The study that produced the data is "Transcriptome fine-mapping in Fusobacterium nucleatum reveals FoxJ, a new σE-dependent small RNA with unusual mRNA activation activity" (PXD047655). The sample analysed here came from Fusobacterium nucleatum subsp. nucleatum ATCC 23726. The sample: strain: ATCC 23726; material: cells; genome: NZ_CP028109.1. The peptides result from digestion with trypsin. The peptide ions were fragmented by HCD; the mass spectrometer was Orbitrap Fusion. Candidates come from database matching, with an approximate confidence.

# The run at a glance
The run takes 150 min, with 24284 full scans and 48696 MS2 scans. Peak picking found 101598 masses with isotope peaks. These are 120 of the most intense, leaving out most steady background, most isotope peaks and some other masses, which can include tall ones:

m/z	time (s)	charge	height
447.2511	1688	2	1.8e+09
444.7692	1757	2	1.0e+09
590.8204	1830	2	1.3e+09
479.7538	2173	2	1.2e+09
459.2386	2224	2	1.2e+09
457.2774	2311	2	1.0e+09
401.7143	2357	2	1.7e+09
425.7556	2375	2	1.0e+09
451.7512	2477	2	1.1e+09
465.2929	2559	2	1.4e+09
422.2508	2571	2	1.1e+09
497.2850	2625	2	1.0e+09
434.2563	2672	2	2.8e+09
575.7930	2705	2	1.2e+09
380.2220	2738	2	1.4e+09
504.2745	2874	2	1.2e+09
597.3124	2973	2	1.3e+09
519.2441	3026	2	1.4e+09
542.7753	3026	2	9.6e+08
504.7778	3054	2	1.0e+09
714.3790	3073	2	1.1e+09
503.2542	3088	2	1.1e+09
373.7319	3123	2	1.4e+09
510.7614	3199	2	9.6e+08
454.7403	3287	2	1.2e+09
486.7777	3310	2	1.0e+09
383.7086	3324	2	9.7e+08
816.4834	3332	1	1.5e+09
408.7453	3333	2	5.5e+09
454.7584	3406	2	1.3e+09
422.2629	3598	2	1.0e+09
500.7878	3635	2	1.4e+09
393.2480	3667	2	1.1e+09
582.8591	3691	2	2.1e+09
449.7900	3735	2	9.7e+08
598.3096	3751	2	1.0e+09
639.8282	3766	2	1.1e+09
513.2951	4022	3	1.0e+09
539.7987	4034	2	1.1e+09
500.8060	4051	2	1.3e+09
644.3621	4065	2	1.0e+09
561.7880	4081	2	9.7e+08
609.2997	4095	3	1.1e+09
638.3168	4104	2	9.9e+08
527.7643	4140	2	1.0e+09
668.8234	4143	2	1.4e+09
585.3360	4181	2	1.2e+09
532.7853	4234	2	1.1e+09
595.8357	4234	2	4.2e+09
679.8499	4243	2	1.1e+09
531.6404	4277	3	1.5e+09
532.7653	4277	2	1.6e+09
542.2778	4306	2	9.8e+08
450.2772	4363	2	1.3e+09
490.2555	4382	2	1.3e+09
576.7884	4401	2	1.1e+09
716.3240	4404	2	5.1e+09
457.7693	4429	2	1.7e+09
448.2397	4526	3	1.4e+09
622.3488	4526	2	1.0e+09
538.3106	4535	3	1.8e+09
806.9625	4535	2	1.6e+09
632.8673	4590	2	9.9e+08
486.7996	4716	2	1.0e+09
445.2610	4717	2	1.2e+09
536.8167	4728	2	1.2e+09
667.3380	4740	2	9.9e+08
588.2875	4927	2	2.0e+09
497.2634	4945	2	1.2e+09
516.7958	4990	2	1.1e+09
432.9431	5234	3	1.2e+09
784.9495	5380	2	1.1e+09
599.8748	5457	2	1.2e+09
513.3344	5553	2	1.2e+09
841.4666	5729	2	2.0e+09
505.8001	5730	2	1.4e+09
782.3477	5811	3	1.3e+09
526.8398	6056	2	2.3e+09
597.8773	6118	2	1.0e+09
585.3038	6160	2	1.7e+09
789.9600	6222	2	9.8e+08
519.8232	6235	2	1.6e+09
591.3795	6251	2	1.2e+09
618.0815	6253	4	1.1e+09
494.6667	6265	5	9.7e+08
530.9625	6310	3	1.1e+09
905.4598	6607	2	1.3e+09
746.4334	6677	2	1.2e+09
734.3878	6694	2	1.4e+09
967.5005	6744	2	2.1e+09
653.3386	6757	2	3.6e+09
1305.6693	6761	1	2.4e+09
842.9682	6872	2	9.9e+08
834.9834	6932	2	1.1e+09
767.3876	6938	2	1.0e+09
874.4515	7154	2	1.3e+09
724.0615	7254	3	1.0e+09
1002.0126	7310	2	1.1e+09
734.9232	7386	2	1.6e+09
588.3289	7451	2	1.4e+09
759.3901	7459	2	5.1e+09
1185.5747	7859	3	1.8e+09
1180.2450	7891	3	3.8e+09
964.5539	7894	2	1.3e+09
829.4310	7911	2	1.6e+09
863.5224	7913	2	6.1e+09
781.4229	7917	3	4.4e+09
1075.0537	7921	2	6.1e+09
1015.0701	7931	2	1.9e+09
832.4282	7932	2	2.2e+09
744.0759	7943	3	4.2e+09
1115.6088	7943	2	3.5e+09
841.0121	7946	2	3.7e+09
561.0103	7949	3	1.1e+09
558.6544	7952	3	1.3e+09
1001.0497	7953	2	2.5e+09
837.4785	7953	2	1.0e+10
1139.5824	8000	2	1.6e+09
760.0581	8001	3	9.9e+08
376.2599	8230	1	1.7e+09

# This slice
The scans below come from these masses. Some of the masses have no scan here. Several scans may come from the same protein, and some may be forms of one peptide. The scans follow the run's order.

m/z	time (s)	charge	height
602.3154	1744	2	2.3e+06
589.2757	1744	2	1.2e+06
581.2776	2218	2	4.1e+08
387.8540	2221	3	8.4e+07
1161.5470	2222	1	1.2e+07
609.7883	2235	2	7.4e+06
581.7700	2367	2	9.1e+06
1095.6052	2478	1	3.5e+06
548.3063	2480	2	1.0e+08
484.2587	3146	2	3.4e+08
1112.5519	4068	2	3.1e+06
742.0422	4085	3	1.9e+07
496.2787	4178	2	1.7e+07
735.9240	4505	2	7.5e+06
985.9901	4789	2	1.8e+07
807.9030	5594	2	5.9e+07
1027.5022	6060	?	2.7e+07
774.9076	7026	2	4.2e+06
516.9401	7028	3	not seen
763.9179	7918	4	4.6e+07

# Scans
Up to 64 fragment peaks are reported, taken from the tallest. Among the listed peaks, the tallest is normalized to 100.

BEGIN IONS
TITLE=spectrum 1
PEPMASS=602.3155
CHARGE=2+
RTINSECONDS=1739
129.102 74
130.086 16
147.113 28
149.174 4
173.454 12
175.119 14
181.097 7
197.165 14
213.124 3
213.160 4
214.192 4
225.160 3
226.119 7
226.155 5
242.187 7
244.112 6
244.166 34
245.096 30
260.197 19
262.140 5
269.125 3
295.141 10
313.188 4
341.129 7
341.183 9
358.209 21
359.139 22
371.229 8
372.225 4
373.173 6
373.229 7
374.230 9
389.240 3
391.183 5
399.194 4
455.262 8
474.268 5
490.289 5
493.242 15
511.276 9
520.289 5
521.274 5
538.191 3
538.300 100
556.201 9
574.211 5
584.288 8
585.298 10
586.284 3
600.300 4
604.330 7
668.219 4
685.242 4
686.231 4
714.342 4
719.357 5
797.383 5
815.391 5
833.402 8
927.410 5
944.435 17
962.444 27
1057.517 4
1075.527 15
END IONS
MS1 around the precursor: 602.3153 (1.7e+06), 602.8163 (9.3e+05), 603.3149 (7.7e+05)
Matched peaks: 147.113 -> y1, 260.197 -> y2, 389.240 -> y3, 490.289 -> y4, 604.330 -> y5, 719.357 -> y6, 833.402 -> y7, 962.444 -> y8, 1075.527 -> y9, 242.187 -> b2, 371.229 -> b3, 600.300 -> b5, 714.342 -> b6, 815.391 -> b7, 944.435 -> b8, 1057.517 -> b9, 129.102 -> y1-H2O, 130.086 -> y1-NH3, 225.160 -> b2-NH3, 797.383 -> b7-H2O, 399.194 -> b7-H2O^2, 927.410 -> b8-NH3, 214.192 -> a2
Call: KIENDNTEIK 99%
Source protein: Divergent AAA domain protein (HMPREF0397_0989, D5RCQ4)

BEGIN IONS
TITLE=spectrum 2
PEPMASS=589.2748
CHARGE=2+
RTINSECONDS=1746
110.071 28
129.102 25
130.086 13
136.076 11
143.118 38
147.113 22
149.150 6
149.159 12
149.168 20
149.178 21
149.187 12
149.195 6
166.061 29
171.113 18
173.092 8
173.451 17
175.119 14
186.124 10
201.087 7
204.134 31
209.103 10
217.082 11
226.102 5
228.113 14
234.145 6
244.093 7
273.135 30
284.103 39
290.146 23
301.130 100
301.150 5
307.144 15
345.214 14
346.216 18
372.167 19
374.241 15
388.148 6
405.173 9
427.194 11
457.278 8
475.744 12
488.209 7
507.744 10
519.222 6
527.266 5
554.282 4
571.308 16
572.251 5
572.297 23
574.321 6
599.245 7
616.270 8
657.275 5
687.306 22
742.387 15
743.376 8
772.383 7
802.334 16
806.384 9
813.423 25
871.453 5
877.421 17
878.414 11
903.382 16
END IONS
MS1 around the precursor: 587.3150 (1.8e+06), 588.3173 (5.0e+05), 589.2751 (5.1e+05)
Matched peaks: 147.113 -> y1, 204.134 -> y2, 374.241 -> y4, 806.384 -> y8, 877.421 -> y9, 507.744 -> y10^2, 301.130 -> b2, 372.167 -> b3, 657.275 -> b6, 129.102 -> y1-H2O, 130.086 -> y1-NH3, 186.124 -> y2-H2O, 457.278 -> y5-CH4SO, 742.387 -> y8-CH4SO, 813.423 -> y9-CH4SO, 475.744 -> y10-CH4SO^2, 273.135 -> a2, 110.071 -> H immonium, 136.076 -> Y immonium
Call: YHAGNNM[Oxidation]GIGK 99%
Source protein: Large ribosomal subunit protein bL27 (rpmA, Q8REI3)

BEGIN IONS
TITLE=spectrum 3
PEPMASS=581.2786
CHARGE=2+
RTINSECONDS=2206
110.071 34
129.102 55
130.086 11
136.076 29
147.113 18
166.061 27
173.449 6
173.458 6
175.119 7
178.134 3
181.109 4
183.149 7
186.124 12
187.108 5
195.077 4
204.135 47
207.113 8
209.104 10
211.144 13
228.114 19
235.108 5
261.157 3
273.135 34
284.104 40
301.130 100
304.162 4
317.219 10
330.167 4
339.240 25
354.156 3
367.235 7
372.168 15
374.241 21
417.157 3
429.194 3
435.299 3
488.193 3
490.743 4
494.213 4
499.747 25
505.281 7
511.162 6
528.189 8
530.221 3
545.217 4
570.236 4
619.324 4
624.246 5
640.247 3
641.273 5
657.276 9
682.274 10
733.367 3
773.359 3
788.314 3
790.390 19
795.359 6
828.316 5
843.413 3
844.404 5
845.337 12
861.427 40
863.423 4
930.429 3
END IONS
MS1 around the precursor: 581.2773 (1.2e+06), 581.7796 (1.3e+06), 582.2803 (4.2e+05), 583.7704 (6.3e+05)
Compared with scan 2, this peptide measures about 15.99 Da lighter. Recurring here: scan 2's b2, b3, b6, y1, y2 and y4. Shifted by that mass, divided by the ion's charge: that scan's y8 to 790.390, y9 to 861.427, y10^2 to 499.747.
Matched peaks: 147.113 -> y1, 204.135 -> y2, 317.219 -> y3, 374.241 -> y4, 505.281 -> y5, 619.324 -> y6, 733.367 -> y7, 790.390 -> y8, 861.427 -> y9, 499.747 -> y10^2, 301.130 -> b2, 372.168 -> b3, 657.276 -> b6, 788.314 -> b7, 845.337 -> b8, 129.102 -> y1-H2O, 130.086 -> y1-NH3, 186.124 -> y2-H2O, 187.108 -> y2-NH3, 773.359 -> y8-NH3, 844.404 -> y9-NH3, 354.156 -> b3-H2O, 640.247 -> b6-NH3, 828.316 -> b8-NH3, 273.135 -> a2, 181.109 -> HA-CO internal, 209.104 -> HA internal, 417.157 -> GNNM internal, 110.071 -> H immonium, 136.076 -> Y immonium
Call: YHAGNNMGIGK 99%
Source protein: Large ribosomal subunit protein bL27 (rpmA, Q8REI3)

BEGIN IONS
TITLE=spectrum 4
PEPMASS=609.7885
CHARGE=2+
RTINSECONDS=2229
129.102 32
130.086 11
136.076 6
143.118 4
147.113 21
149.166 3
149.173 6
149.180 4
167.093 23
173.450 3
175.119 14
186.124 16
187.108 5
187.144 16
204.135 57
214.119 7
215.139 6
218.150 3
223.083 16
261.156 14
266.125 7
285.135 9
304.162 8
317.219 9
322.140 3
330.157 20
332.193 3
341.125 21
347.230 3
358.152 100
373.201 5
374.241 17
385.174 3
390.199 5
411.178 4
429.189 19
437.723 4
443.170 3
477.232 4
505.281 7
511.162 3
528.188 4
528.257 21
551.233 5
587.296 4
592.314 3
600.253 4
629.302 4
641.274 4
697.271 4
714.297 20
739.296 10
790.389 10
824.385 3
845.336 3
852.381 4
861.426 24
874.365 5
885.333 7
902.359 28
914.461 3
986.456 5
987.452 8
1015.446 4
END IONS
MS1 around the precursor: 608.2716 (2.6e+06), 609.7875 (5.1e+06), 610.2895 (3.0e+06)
Against scan 3, the neutral mass is about 57.02 Da heavier. The peaks in common include scan 3's y1, y2, y3, y4, y5, y8 and y9. Shifted by that mass: that scan's b2 to 358.152, b3 to 429.189, b6 to 714.297, b7 to 845.336, b8 to 902.359.
Matched peaks: 147.113 -> y1, 204.135 -> y2, 317.219 -> y3, 374.241 -> y4, 505.281 -> y5, 790.389 -> y8, 861.426 -> y9, 528.257 -> y10^2, 358.152 -> b2, 429.189 -> b3, 600.253 -> b5, 714.297 -> b6, 845.336 -> b7, 902.359 -> b8, 1015.446 -> b9, 129.102 -> y1-H2O, 130.086 -> y1-NH3, 186.124 -> y2-H2O, 187.108 -> y2-NH3, 411.178 -> b3-H2O, 697.271 -> b6-NH3, 885.333 -> b8-NH3, 443.170 -> b8-NH3^2, 330.157 -> a2, 874.365 -> a8, 987.452 -> a9, 266.125 -> H[Carbamidomethyl]A internal, 136.076 -> Y immonium
Call: YH[Carbamidomethyl]AGNNMGIGK 75%
Source protein: Large ribosomal subunit protein bL27 (rpmA, Q8REI3), if the peptide is right

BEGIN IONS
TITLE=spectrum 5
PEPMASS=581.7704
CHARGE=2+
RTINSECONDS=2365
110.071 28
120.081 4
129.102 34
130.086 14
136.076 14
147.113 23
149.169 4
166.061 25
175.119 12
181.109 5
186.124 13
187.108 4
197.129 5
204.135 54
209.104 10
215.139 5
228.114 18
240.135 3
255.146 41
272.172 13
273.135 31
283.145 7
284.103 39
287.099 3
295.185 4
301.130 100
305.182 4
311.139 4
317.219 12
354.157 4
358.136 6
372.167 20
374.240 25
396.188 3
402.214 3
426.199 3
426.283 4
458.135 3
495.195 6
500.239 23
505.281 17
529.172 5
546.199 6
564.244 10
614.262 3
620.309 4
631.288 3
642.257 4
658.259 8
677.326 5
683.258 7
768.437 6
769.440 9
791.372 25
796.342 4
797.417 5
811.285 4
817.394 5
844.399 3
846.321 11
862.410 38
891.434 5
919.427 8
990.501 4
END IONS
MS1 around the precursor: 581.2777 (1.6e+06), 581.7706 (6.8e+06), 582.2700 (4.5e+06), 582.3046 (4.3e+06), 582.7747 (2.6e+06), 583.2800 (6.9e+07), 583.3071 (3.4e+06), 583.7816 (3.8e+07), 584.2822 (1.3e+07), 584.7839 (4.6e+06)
Relative to scan 3, the neutral mass is about 0.98 Da heavier. The peaks in common include scan 3's b2, b3, y1, y2, y3, y4 and y5. Shifted by that mass: scan 3's b6 to 658.259, b8 to 846.321, y6 to 620.309, y8 to 791.372, y9 to 862.410.
Matched peaks: 147.113 -> y1, 204.135 -> y2, 317.219 -> y3, 374.240 -> y4, 505.281 -> y5, 620.309 -> y6, 791.372 -> y8, 396.188 -> y8^2, 862.410 -> y9, 500.239 -> y10^2, 301.130 -> b2, 372.167 -> b3, 658.259 -> b6, 846.321 -> b8, 129.102 -> y1-H2O, 130.086 -> y1-NH3, 186.124 -> y2-H2O, 187.108 -> y2-NH3, 354.157 -> b3-H2O, 273.135 -> a2, 181.109 -> HA-CO internal, 209.104 -> HA internal, 287.099 -> GNN[Deamidated] internal, 358.136 -> AGNN[Deamidated] internal, 110.071 -> H immonium, 136.076 -> Y immonium
Call: YHAGNN[Deamidated]MGIGK 95%
Source protein: Large ribosomal subunit protein bL27 (rpmA, Q8REI3)

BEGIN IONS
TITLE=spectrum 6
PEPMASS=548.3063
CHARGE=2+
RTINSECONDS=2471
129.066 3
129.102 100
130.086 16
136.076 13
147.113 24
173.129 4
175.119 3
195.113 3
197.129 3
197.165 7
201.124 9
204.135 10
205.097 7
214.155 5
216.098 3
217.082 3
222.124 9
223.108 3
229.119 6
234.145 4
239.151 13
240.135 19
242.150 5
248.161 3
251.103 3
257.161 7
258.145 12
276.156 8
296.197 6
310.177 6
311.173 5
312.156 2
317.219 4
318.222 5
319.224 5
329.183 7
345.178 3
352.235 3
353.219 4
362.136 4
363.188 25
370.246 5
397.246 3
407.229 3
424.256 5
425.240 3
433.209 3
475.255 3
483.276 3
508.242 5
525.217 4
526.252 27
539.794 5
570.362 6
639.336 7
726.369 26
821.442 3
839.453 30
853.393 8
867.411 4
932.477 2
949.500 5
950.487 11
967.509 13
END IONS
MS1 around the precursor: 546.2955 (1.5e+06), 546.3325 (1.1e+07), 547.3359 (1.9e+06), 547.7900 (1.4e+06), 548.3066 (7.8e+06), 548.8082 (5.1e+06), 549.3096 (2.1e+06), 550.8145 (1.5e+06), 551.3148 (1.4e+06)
Matched peaks: 147.113 -> y1, 276.156 -> y2, 363.188 -> y3, 526.252 -> y4, 639.336 -> y5, 726.369 -> y6, 839.453 -> y7, 967.509 -> y8, 257.161 -> b2, 370.246 -> b3, 570.362 -> b5, 949.500 -> b8, 475.255 -> b8^2, 129.102 -> y1-H2O, 130.086 -> y1-NH3, 258.145 -> y2-H2O, 345.178 -> y3-H2O, 508.242 -> y4-H2O, 821.442 -> y7-H2O, 950.487 -> y8-NH3, 239.151 -> b2-H2O, 240.135 -> b2-NH3, 352.235 -> b3-H2O, 353.219 -> b3-NH3, 932.477 -> b8-NH3, 539.794 -> prec-NH3^2, 173.129 -> IS-CO internal, 201.124 -> IS internal, 214.155 -> QI-CO internal, 217.082 -> SE internal, 223.108 -> YS-CO internal, 242.150 -> QI internal, 251.103 -> YS internal, 311.173 -> QIS-H2O internal, 329.183 -> QIS internal, 136.076 -> Y immonium
Call: KQISIYSEK 99%
Source protein: Large ribosomal subunit protein bL27 (rpmA, Q8REI3)

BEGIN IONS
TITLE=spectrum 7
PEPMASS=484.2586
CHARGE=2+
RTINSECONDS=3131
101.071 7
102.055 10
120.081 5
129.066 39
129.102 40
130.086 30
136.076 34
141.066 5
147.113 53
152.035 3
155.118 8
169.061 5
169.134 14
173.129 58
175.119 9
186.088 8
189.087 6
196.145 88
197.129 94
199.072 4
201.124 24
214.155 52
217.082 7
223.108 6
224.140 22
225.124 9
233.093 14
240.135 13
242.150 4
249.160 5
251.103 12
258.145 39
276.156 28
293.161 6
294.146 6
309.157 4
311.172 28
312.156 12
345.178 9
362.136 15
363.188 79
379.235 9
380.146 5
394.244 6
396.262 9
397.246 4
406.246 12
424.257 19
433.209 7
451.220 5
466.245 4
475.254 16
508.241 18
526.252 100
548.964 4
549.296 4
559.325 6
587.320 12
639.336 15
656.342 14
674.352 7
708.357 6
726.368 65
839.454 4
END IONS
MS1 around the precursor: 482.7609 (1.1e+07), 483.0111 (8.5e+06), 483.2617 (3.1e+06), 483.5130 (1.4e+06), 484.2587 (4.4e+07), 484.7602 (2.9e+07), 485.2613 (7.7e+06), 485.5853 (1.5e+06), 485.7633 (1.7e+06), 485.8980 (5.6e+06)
Relative to scan 6, this peptide measures about 128.10 Da lighter. Shared peaks include that scan's y1, y2, y3, y4, y5, y6 and y7. Moved by the same mass: scan 6's b3 to 242.150 (b2 here).
Matched peaks: 147.113 -> y1, 276.156 -> y2, 363.188 -> y3, 526.252 -> y4, 639.336 -> y5, 726.368 -> y6, 839.454 -> y7, 242.150 -> b2, 129.102 -> y1-H2O, 130.086 -> y1-NH3, 258.145 -> y2-H2O, 345.178 -> y3-H2O, 508.241 -> y4-H2O, 708.357 -> y6-H2O, 224.140 -> b2-H2O, 225.124 -> b2-NH3, 311.172 -> b3-H2O, 312.156 -> b3-NH3, 424.257 -> b4-H2O, 587.320 -> b5-H2O, 674.352 -> b6-H2O, 101.071 -> a1, 214.155 -> a2, 475.254 -> prec-H2O^2, 173.129 -> IS-CO internal, 189.087 -> SE-CO internal, 199.072 -> SE-H2O internal, 201.124 -> IS internal, 217.082 -> SE internal, 223.108 -> YS-CO internal, 233.093 -> YS-H2O internal, 251.103 -> YS internal, 362.136 -> YSE-H2O internal, 380.146 -> YSE internal, 451.220 -> SIYS internal, 102.055 -> E immonium, 136.076 -> Y immonium
Call: QISIYSEK 99%
Source protein: Large ribosomal subunit protein bL27 (rpmA, Q8REI3)

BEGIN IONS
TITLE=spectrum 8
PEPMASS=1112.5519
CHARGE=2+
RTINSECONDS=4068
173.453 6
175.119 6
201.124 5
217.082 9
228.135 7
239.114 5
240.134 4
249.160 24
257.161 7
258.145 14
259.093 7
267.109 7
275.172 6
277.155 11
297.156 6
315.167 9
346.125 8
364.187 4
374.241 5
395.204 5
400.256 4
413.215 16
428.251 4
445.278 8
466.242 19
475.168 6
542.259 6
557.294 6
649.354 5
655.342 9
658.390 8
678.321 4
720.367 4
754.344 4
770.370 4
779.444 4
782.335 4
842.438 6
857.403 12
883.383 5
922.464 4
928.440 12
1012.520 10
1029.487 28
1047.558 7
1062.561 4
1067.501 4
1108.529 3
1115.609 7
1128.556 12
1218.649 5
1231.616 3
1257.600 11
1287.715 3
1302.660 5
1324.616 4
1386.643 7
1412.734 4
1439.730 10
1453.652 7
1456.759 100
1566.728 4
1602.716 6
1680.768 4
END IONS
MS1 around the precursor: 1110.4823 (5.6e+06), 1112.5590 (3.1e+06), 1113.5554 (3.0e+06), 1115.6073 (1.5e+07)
Matched peaks: 275.172 -> y2, 374.241 -> y3, 445.278 -> y4, 658.390 -> y7, 1231.616 -> y12, 1302.660 -> y13, 720.367 -> y14^2, 201.124 -> b2, 315.167 -> b3, 428.251 -> b4, 557.294 -> b5, 922.464 -> b8, 1108.529 -> b10, 1324.616 -> b12, 1453.652 -> b13, 1566.728 -> b14, 1680.768 -> b16, 257.161 -> y2-H2O, 258.145 -> y2-NH3, 297.156 -> b3-H2O, 400.256 -> a4, 228.135 -> IGG internal, 346.125 -> TDE internal
Call: VTNIEVEHADTDEIGGVAVQK 90%
Source protein: FMN-binding domain protein (HMPREF0397_0299, D5RAR4)

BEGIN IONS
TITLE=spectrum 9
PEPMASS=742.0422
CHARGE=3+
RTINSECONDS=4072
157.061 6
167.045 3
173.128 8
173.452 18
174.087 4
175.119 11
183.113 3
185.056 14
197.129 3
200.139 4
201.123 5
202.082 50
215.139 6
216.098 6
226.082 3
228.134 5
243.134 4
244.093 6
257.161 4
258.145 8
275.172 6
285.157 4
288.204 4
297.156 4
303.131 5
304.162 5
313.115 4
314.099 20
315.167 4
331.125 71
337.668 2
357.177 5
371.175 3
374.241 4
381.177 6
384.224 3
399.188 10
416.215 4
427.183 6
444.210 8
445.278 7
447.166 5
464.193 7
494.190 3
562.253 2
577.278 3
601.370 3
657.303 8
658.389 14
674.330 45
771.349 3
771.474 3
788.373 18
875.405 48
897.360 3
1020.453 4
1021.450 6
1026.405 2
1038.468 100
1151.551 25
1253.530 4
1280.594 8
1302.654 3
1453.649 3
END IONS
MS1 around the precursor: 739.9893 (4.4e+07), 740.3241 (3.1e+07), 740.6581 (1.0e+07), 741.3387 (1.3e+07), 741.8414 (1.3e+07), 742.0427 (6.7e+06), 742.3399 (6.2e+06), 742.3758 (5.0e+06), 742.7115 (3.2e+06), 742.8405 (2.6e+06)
The same neutral mass as scan 8, at another charge and at about the same time. Shared peaks include that scan's b2, b3, b13, y2, y3, y4, y7 and y13.
Matched peaks: 275.172 -> y2, 374.241 -> y3, 445.278 -> y4, 601.370 -> y6, 658.389 -> y7, 771.474 -> y8, 1302.654 -> y13, 201.123 -> b2, 315.167 -> b3, 1453.649 -> b13, 257.161 -> y2-H2O, 258.145 -> y2-NH3, 183.113 -> b2-H2O, 297.156 -> b3-H2O, 173.128 -> a2
Call: VTNIEVEHADTDEIGGVAVQK 85%
Source protein: FMN-binding domain protein (HMPREF0397_0299, D5RAR4)
Further peaks fit a co-eluting peptide: SNEIYSNPLC[Carbamidomethyl]ER [z=2] - 175.119 -> y1, 202.082 -> b2, 304.162 -> y2, 331.125 -> b3, 444.210 -> b4, 464.193 -> y3, 577.278 -> y4, 674.330 -> y5, 788.373 -> y6, 875.405 -> y7, 1038.468 -> y8, 1151.551 -> y9, 1280.594 -> y10

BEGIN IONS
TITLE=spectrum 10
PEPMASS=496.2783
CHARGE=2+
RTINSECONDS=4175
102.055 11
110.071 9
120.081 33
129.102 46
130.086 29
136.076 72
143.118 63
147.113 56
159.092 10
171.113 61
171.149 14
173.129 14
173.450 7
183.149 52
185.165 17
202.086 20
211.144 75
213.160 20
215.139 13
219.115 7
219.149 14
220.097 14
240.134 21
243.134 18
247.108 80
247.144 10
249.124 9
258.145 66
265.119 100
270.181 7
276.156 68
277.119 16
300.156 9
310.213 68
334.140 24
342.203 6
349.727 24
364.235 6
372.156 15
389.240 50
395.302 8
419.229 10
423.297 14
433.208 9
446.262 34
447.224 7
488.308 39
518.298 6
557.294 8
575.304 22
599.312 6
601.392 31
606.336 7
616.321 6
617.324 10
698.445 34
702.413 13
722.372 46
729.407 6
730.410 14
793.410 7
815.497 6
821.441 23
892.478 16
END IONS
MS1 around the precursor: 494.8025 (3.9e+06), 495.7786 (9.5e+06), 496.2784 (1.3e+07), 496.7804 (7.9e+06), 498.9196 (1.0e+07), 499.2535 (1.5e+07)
Matched peaks: 147.113 -> y1, 276.156 -> y2, 389.240 -> y3, 446.262 -> y4, 575.304 -> y5, 722.372 -> y6, 821.441 -> y7, 892.478 -> y8, 171.113 -> b2, 270.181 -> b3, 129.102 -> y1-H2O, 130.086 -> y1-NH3, 258.145 -> y2-H2O, 557.294 -> y5-H2O, 143.118 -> a2, 300.156 -> EGI internal, 334.140 -> FEG internal, 433.208 -> VFEG internal, 447.224 -> AVFE internal, 102.055 -> E immonium, 120.081 -> F immonium
Call: VAVFEGIEK 99%
Source protein: Divergent AAA domain protein (HMPREF0397_0989, D5RCQ4)

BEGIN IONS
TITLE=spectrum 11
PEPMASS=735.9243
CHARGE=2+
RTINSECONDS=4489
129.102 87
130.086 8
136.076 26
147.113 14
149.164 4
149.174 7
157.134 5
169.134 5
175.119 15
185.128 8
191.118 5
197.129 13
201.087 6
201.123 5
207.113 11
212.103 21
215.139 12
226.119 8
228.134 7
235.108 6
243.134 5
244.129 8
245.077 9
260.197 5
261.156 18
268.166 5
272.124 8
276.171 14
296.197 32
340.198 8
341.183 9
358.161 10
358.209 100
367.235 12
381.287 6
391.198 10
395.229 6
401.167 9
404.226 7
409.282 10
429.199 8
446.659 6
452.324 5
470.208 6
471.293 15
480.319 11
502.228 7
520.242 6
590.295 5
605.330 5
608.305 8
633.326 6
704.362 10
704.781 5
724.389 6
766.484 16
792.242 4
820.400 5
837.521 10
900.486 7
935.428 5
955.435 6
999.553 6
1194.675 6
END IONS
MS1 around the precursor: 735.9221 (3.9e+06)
Matched peaks: -
Call: no reliable match
Seems to contain ions of: FKDEIAPVVIPNK [z=2] - 147.113 -> y1, 261.156 -> y2, 276.171 -> b2, 358.209 -> y3, 391.198 -> b3, 471.293 -> y4, 520.242 -> b4, 633.326 -> b5, 704.362 -> b6, 766.484 -> y7, 837.521 -> y8, 900.486 -> b8, 999.553 -> b9, 1194.675 -> y11

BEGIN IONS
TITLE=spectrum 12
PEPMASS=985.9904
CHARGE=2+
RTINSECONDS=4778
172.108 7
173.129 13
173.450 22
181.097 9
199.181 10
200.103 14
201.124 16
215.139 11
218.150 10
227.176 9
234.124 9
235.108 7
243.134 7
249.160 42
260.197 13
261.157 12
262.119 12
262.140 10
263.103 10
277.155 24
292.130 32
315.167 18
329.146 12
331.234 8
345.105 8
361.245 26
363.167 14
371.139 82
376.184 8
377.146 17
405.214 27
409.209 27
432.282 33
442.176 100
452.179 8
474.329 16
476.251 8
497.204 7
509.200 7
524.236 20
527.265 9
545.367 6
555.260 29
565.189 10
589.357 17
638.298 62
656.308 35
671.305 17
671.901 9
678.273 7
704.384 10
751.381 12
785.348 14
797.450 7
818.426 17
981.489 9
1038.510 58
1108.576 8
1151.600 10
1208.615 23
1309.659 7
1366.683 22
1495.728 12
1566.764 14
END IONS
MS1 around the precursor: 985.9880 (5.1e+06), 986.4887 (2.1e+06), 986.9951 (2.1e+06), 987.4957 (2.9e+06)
Matched peaks: 260.197 -> y2, 361.245 -> y3, 474.329 -> y4, 589.357 -> y5, 704.384 -> y6, 818.426 -> y7, 981.489 -> y8, 1038.510 -> y9, 1151.600 -> y10, 1208.615 -> y11, 1309.659 -> y12, 1366.683 -> y13, 1495.728 -> y14, 1566.764 -> y15, 277.155 -> b2, 405.214 -> b3, 476.251 -> b4, 249.160 -> a2, 329.146 -> QAE internal, 345.105 -> NDD internal, 363.167 -> YQA internal
Call: IYQAEGTGIGYNDDITLK 99%
Source protein: FMN-binding domain protein (HMPREF0397_0299, D5RAR4)

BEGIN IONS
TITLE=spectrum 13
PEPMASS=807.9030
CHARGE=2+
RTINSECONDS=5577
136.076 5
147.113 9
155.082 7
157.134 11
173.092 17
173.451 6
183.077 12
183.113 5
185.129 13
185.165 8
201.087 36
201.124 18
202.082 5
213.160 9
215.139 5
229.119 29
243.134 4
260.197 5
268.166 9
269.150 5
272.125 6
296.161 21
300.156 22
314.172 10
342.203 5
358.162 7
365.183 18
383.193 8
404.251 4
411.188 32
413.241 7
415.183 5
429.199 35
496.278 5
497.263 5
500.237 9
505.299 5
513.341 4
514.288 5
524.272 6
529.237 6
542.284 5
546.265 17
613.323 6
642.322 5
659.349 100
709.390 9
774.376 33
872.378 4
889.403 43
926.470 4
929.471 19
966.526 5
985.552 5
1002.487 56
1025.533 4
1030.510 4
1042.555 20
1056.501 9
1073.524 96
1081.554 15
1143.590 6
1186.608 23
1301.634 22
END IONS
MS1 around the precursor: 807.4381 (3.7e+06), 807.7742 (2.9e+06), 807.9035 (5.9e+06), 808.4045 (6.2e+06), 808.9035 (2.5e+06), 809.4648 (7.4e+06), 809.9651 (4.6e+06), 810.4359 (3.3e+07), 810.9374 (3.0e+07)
Matched peaks: 546.265 -> y4, 659.349 -> y5, 774.376 -> y6, 889.403 -> y7, 1002.487 -> y8, 1073.524 -> y9, 1186.608 -> y10, 1301.634 -> y11, 201.087 -> b2, 314.172 -> b3, 429.199 -> b4, 542.284 -> b5, 613.323 -> b6, 529.237 -> y4-NH3, 642.322 -> y5-NH3, 872.378 -> y7-NH3, 1056.501 -> y9-NH3, 183.077 -> b2-H2O, 296.161 -> b3-H2O, 411.188 -> b4-H2O, 524.272 -> b5-H2O, 173.092 -> a2, 514.288 -> a5, 157.134 -> AL-CO internal, 185.129 -> AL internal, 201.124 -> LD-CO internal, 229.119 -> LD internal, 300.156 -> ALD internal, 342.203 -> LDI internal, 413.241 -> ALDI internal, 415.183 -> AIDD internal
Call: EALDIAIDDIRNQE 99%
Source protein: FMN-binding domain protein (HMPREF0397_0299, D5RAR4)

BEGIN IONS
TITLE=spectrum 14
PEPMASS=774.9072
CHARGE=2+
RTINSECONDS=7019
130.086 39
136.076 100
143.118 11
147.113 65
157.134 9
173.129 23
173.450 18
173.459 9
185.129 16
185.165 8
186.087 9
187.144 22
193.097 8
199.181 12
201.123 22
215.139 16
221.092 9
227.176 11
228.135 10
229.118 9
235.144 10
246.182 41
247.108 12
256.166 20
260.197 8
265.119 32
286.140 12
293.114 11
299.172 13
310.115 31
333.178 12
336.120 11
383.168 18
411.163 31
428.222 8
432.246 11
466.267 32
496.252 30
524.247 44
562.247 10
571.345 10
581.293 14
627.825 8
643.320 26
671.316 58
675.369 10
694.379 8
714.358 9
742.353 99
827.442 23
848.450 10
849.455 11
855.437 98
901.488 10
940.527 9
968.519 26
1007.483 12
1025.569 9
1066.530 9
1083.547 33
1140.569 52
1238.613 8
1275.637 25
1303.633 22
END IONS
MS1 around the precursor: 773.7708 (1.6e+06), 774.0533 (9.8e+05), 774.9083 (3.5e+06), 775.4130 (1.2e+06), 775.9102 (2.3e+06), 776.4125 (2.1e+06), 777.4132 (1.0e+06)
Matched peaks: 147.113 -> y1, 246.182 -> y2, 466.267 -> y4, 581.293 -> y5, 694.379 -> y6, 1025.569 -> y9, 310.115 -> b2, 411.163 -> b3, 524.247 -> b4, 671.316 -> b5, 742.353 -> b6, 855.437 -> b7, 428.222 -> b7^2, 968.519 -> b8, 1083.547 -> b9, 1140.569 -> b10, 1303.633 -> b11, 130.086 -> y1-NH3, 643.320 -> b11-H2O^2, 383.168 -> a3, 496.252 -> a4, 714.358 -> a6, 827.442 -> a7, 940.527 -> a8, 1275.637 -> a11, 157.134 -> AL-CO internal, 185.129 -> AL internal, 187.144 -> TL-CO internal, 193.097 -> GY-CO internal, 199.181 -> LI-CO internal, 201.123 -> ID-CO internal, 215.139 -> TL internal, 221.092 -> GY internal, 227.176 -> LI internal, 229.118 -> ID internal, 286.140 -> IDG internal, 336.120 -> DGY internal, 136.076 -> Y immonium
Call: DH[Carbamidomethyl]TLFALIDGYVK 70%
Source protein: Large ribosomal subunit protein bL27 (rpmA, Q8REI3), if the peptide is right

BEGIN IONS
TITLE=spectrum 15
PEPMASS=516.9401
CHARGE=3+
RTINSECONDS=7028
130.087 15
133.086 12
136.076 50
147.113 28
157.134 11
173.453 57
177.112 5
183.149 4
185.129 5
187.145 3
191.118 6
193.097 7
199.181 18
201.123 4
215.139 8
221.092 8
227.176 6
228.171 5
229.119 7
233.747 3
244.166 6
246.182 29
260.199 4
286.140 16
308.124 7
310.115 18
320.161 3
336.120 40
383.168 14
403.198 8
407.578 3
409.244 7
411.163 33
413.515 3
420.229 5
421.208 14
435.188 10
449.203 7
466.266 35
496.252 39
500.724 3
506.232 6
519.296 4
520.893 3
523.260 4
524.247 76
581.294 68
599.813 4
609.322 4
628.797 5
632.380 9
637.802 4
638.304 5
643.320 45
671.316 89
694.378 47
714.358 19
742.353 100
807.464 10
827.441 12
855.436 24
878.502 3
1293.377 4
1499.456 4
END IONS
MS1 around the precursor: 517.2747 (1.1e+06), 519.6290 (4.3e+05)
Matched peaks: 147.113 -> y1, 246.182 -> y2, 409.244 -> y3, 466.266 -> y4, 581.294 -> y5, 694.378 -> y6, 807.464 -> y7, 878.502 -> y8, 310.115 -> b2, 411.163 -> b3, 524.247 -> b4, 671.316 -> b5, 742.353 -> b6, 855.436 -> b7, 130.087 -> y1-NH3, 228.171 -> y2-H2O, 506.232 -> b4-H2O, 643.320 -> b11-H2O^2, 383.168 -> a3, 496.252 -> a4, 714.358 -> a6, 827.441 -> a7, 157.134 -> AL-CO internal, 185.129 -> AL internal, 187.145 -> TL-CO internal, 193.097 -> GY-CO internal, 199.181 -> LI-CO internal, 201.123 -> ID-CO internal, 215.139 -> TL internal, 221.092 -> GY internal, 227.176 -> LI internal, 229.119 -> ID internal, 286.140 -> IDG internal, 320.161 -> GYV internal, 336.120 -> DGY internal, 435.188 -> DGYV internal, 449.203 -> IDGY internal, 136.076 -> Y immonium
Call: DH[Carbamidomethyl]TLFALIDGYVK 60% / [Carbamidomethyl]-DHTLFALIDGYVK 10%
Localization is not certain.
Source protein: Large ribosomal subunit protein bL27 (rpmA, Q8REI3), if the peptide is right

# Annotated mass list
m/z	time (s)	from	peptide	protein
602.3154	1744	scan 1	KIENDNTEIK	Divergent AAA domain protein (D5RCQ4)
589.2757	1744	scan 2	YHAGNNM[Oxidation]GIGK	rpmA
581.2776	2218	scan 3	YHAGNNMGIGK	rpmA
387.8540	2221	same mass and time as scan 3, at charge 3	YHAGNNMGIGK	rpmA
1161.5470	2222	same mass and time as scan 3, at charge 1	YHAGNNMGIGK	rpmA
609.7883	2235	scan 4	YH[Carbamidomethyl]AGNNMGIGK (uncertain)	rpmA, if the peptide is right
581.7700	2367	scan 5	YHAGNN[Deamidated]MGIGK	rpmA
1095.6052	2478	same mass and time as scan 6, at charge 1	KQISIYSEK	rpmA
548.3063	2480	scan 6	KQISIYSEK	rpmA
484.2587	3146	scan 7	QISIYSEK	rpmA
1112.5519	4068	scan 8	VTNIEVEHADTDEIGGVAVQK	FMN-binding domain protein (D5RAR4)
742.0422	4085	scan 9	VTNIEVEHADTDEIGGVAVQK	FMN-binding domain protein (D5RAR4)
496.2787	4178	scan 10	VAVFEGIEK	Divergent AAA domain protein (D5RCQ4)
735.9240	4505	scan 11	unknown	-
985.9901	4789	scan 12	IYQAEGTGIGYNDDITLK	FMN-binding domain protein (D5RAR4)
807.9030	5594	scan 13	EALDIAIDDIRNQE	FMN-binding domain protein (D5RAR4)
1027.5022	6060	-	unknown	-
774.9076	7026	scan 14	DH[Carbamidomethyl]TLFALIDGYVK (uncertain)	rpmA, if the peptide is right
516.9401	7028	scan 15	DH[Carbamidomethyl]TLFALIDGYVK (uncertain)	rpmA, if the peptide is right
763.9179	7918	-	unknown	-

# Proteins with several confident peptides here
- Scans 1 and 10: 2 peptides of Divergent AAA domain protein (HMPREF0397_0989, D5RCQ4). These scans cover residues 198-206 and 365-374 of its 436 residues.
- Scans 2, 3, 5, 6 and 7: 3 peptides of Large ribosomal subunit protein bL27 (rpmA, Q8REI3). These scans cover residues 54-64 and 86-94 of its 94 residues. Scans 4, 14 and 15 may belong here too.
- Scans 8, 9, 12 and 13: 3 peptides of FMN-binding domain protein (HMPREF0397_0299, D5RAR4). These scans cover residues 34-51, 64-84 and 113-126 of its 126 residues.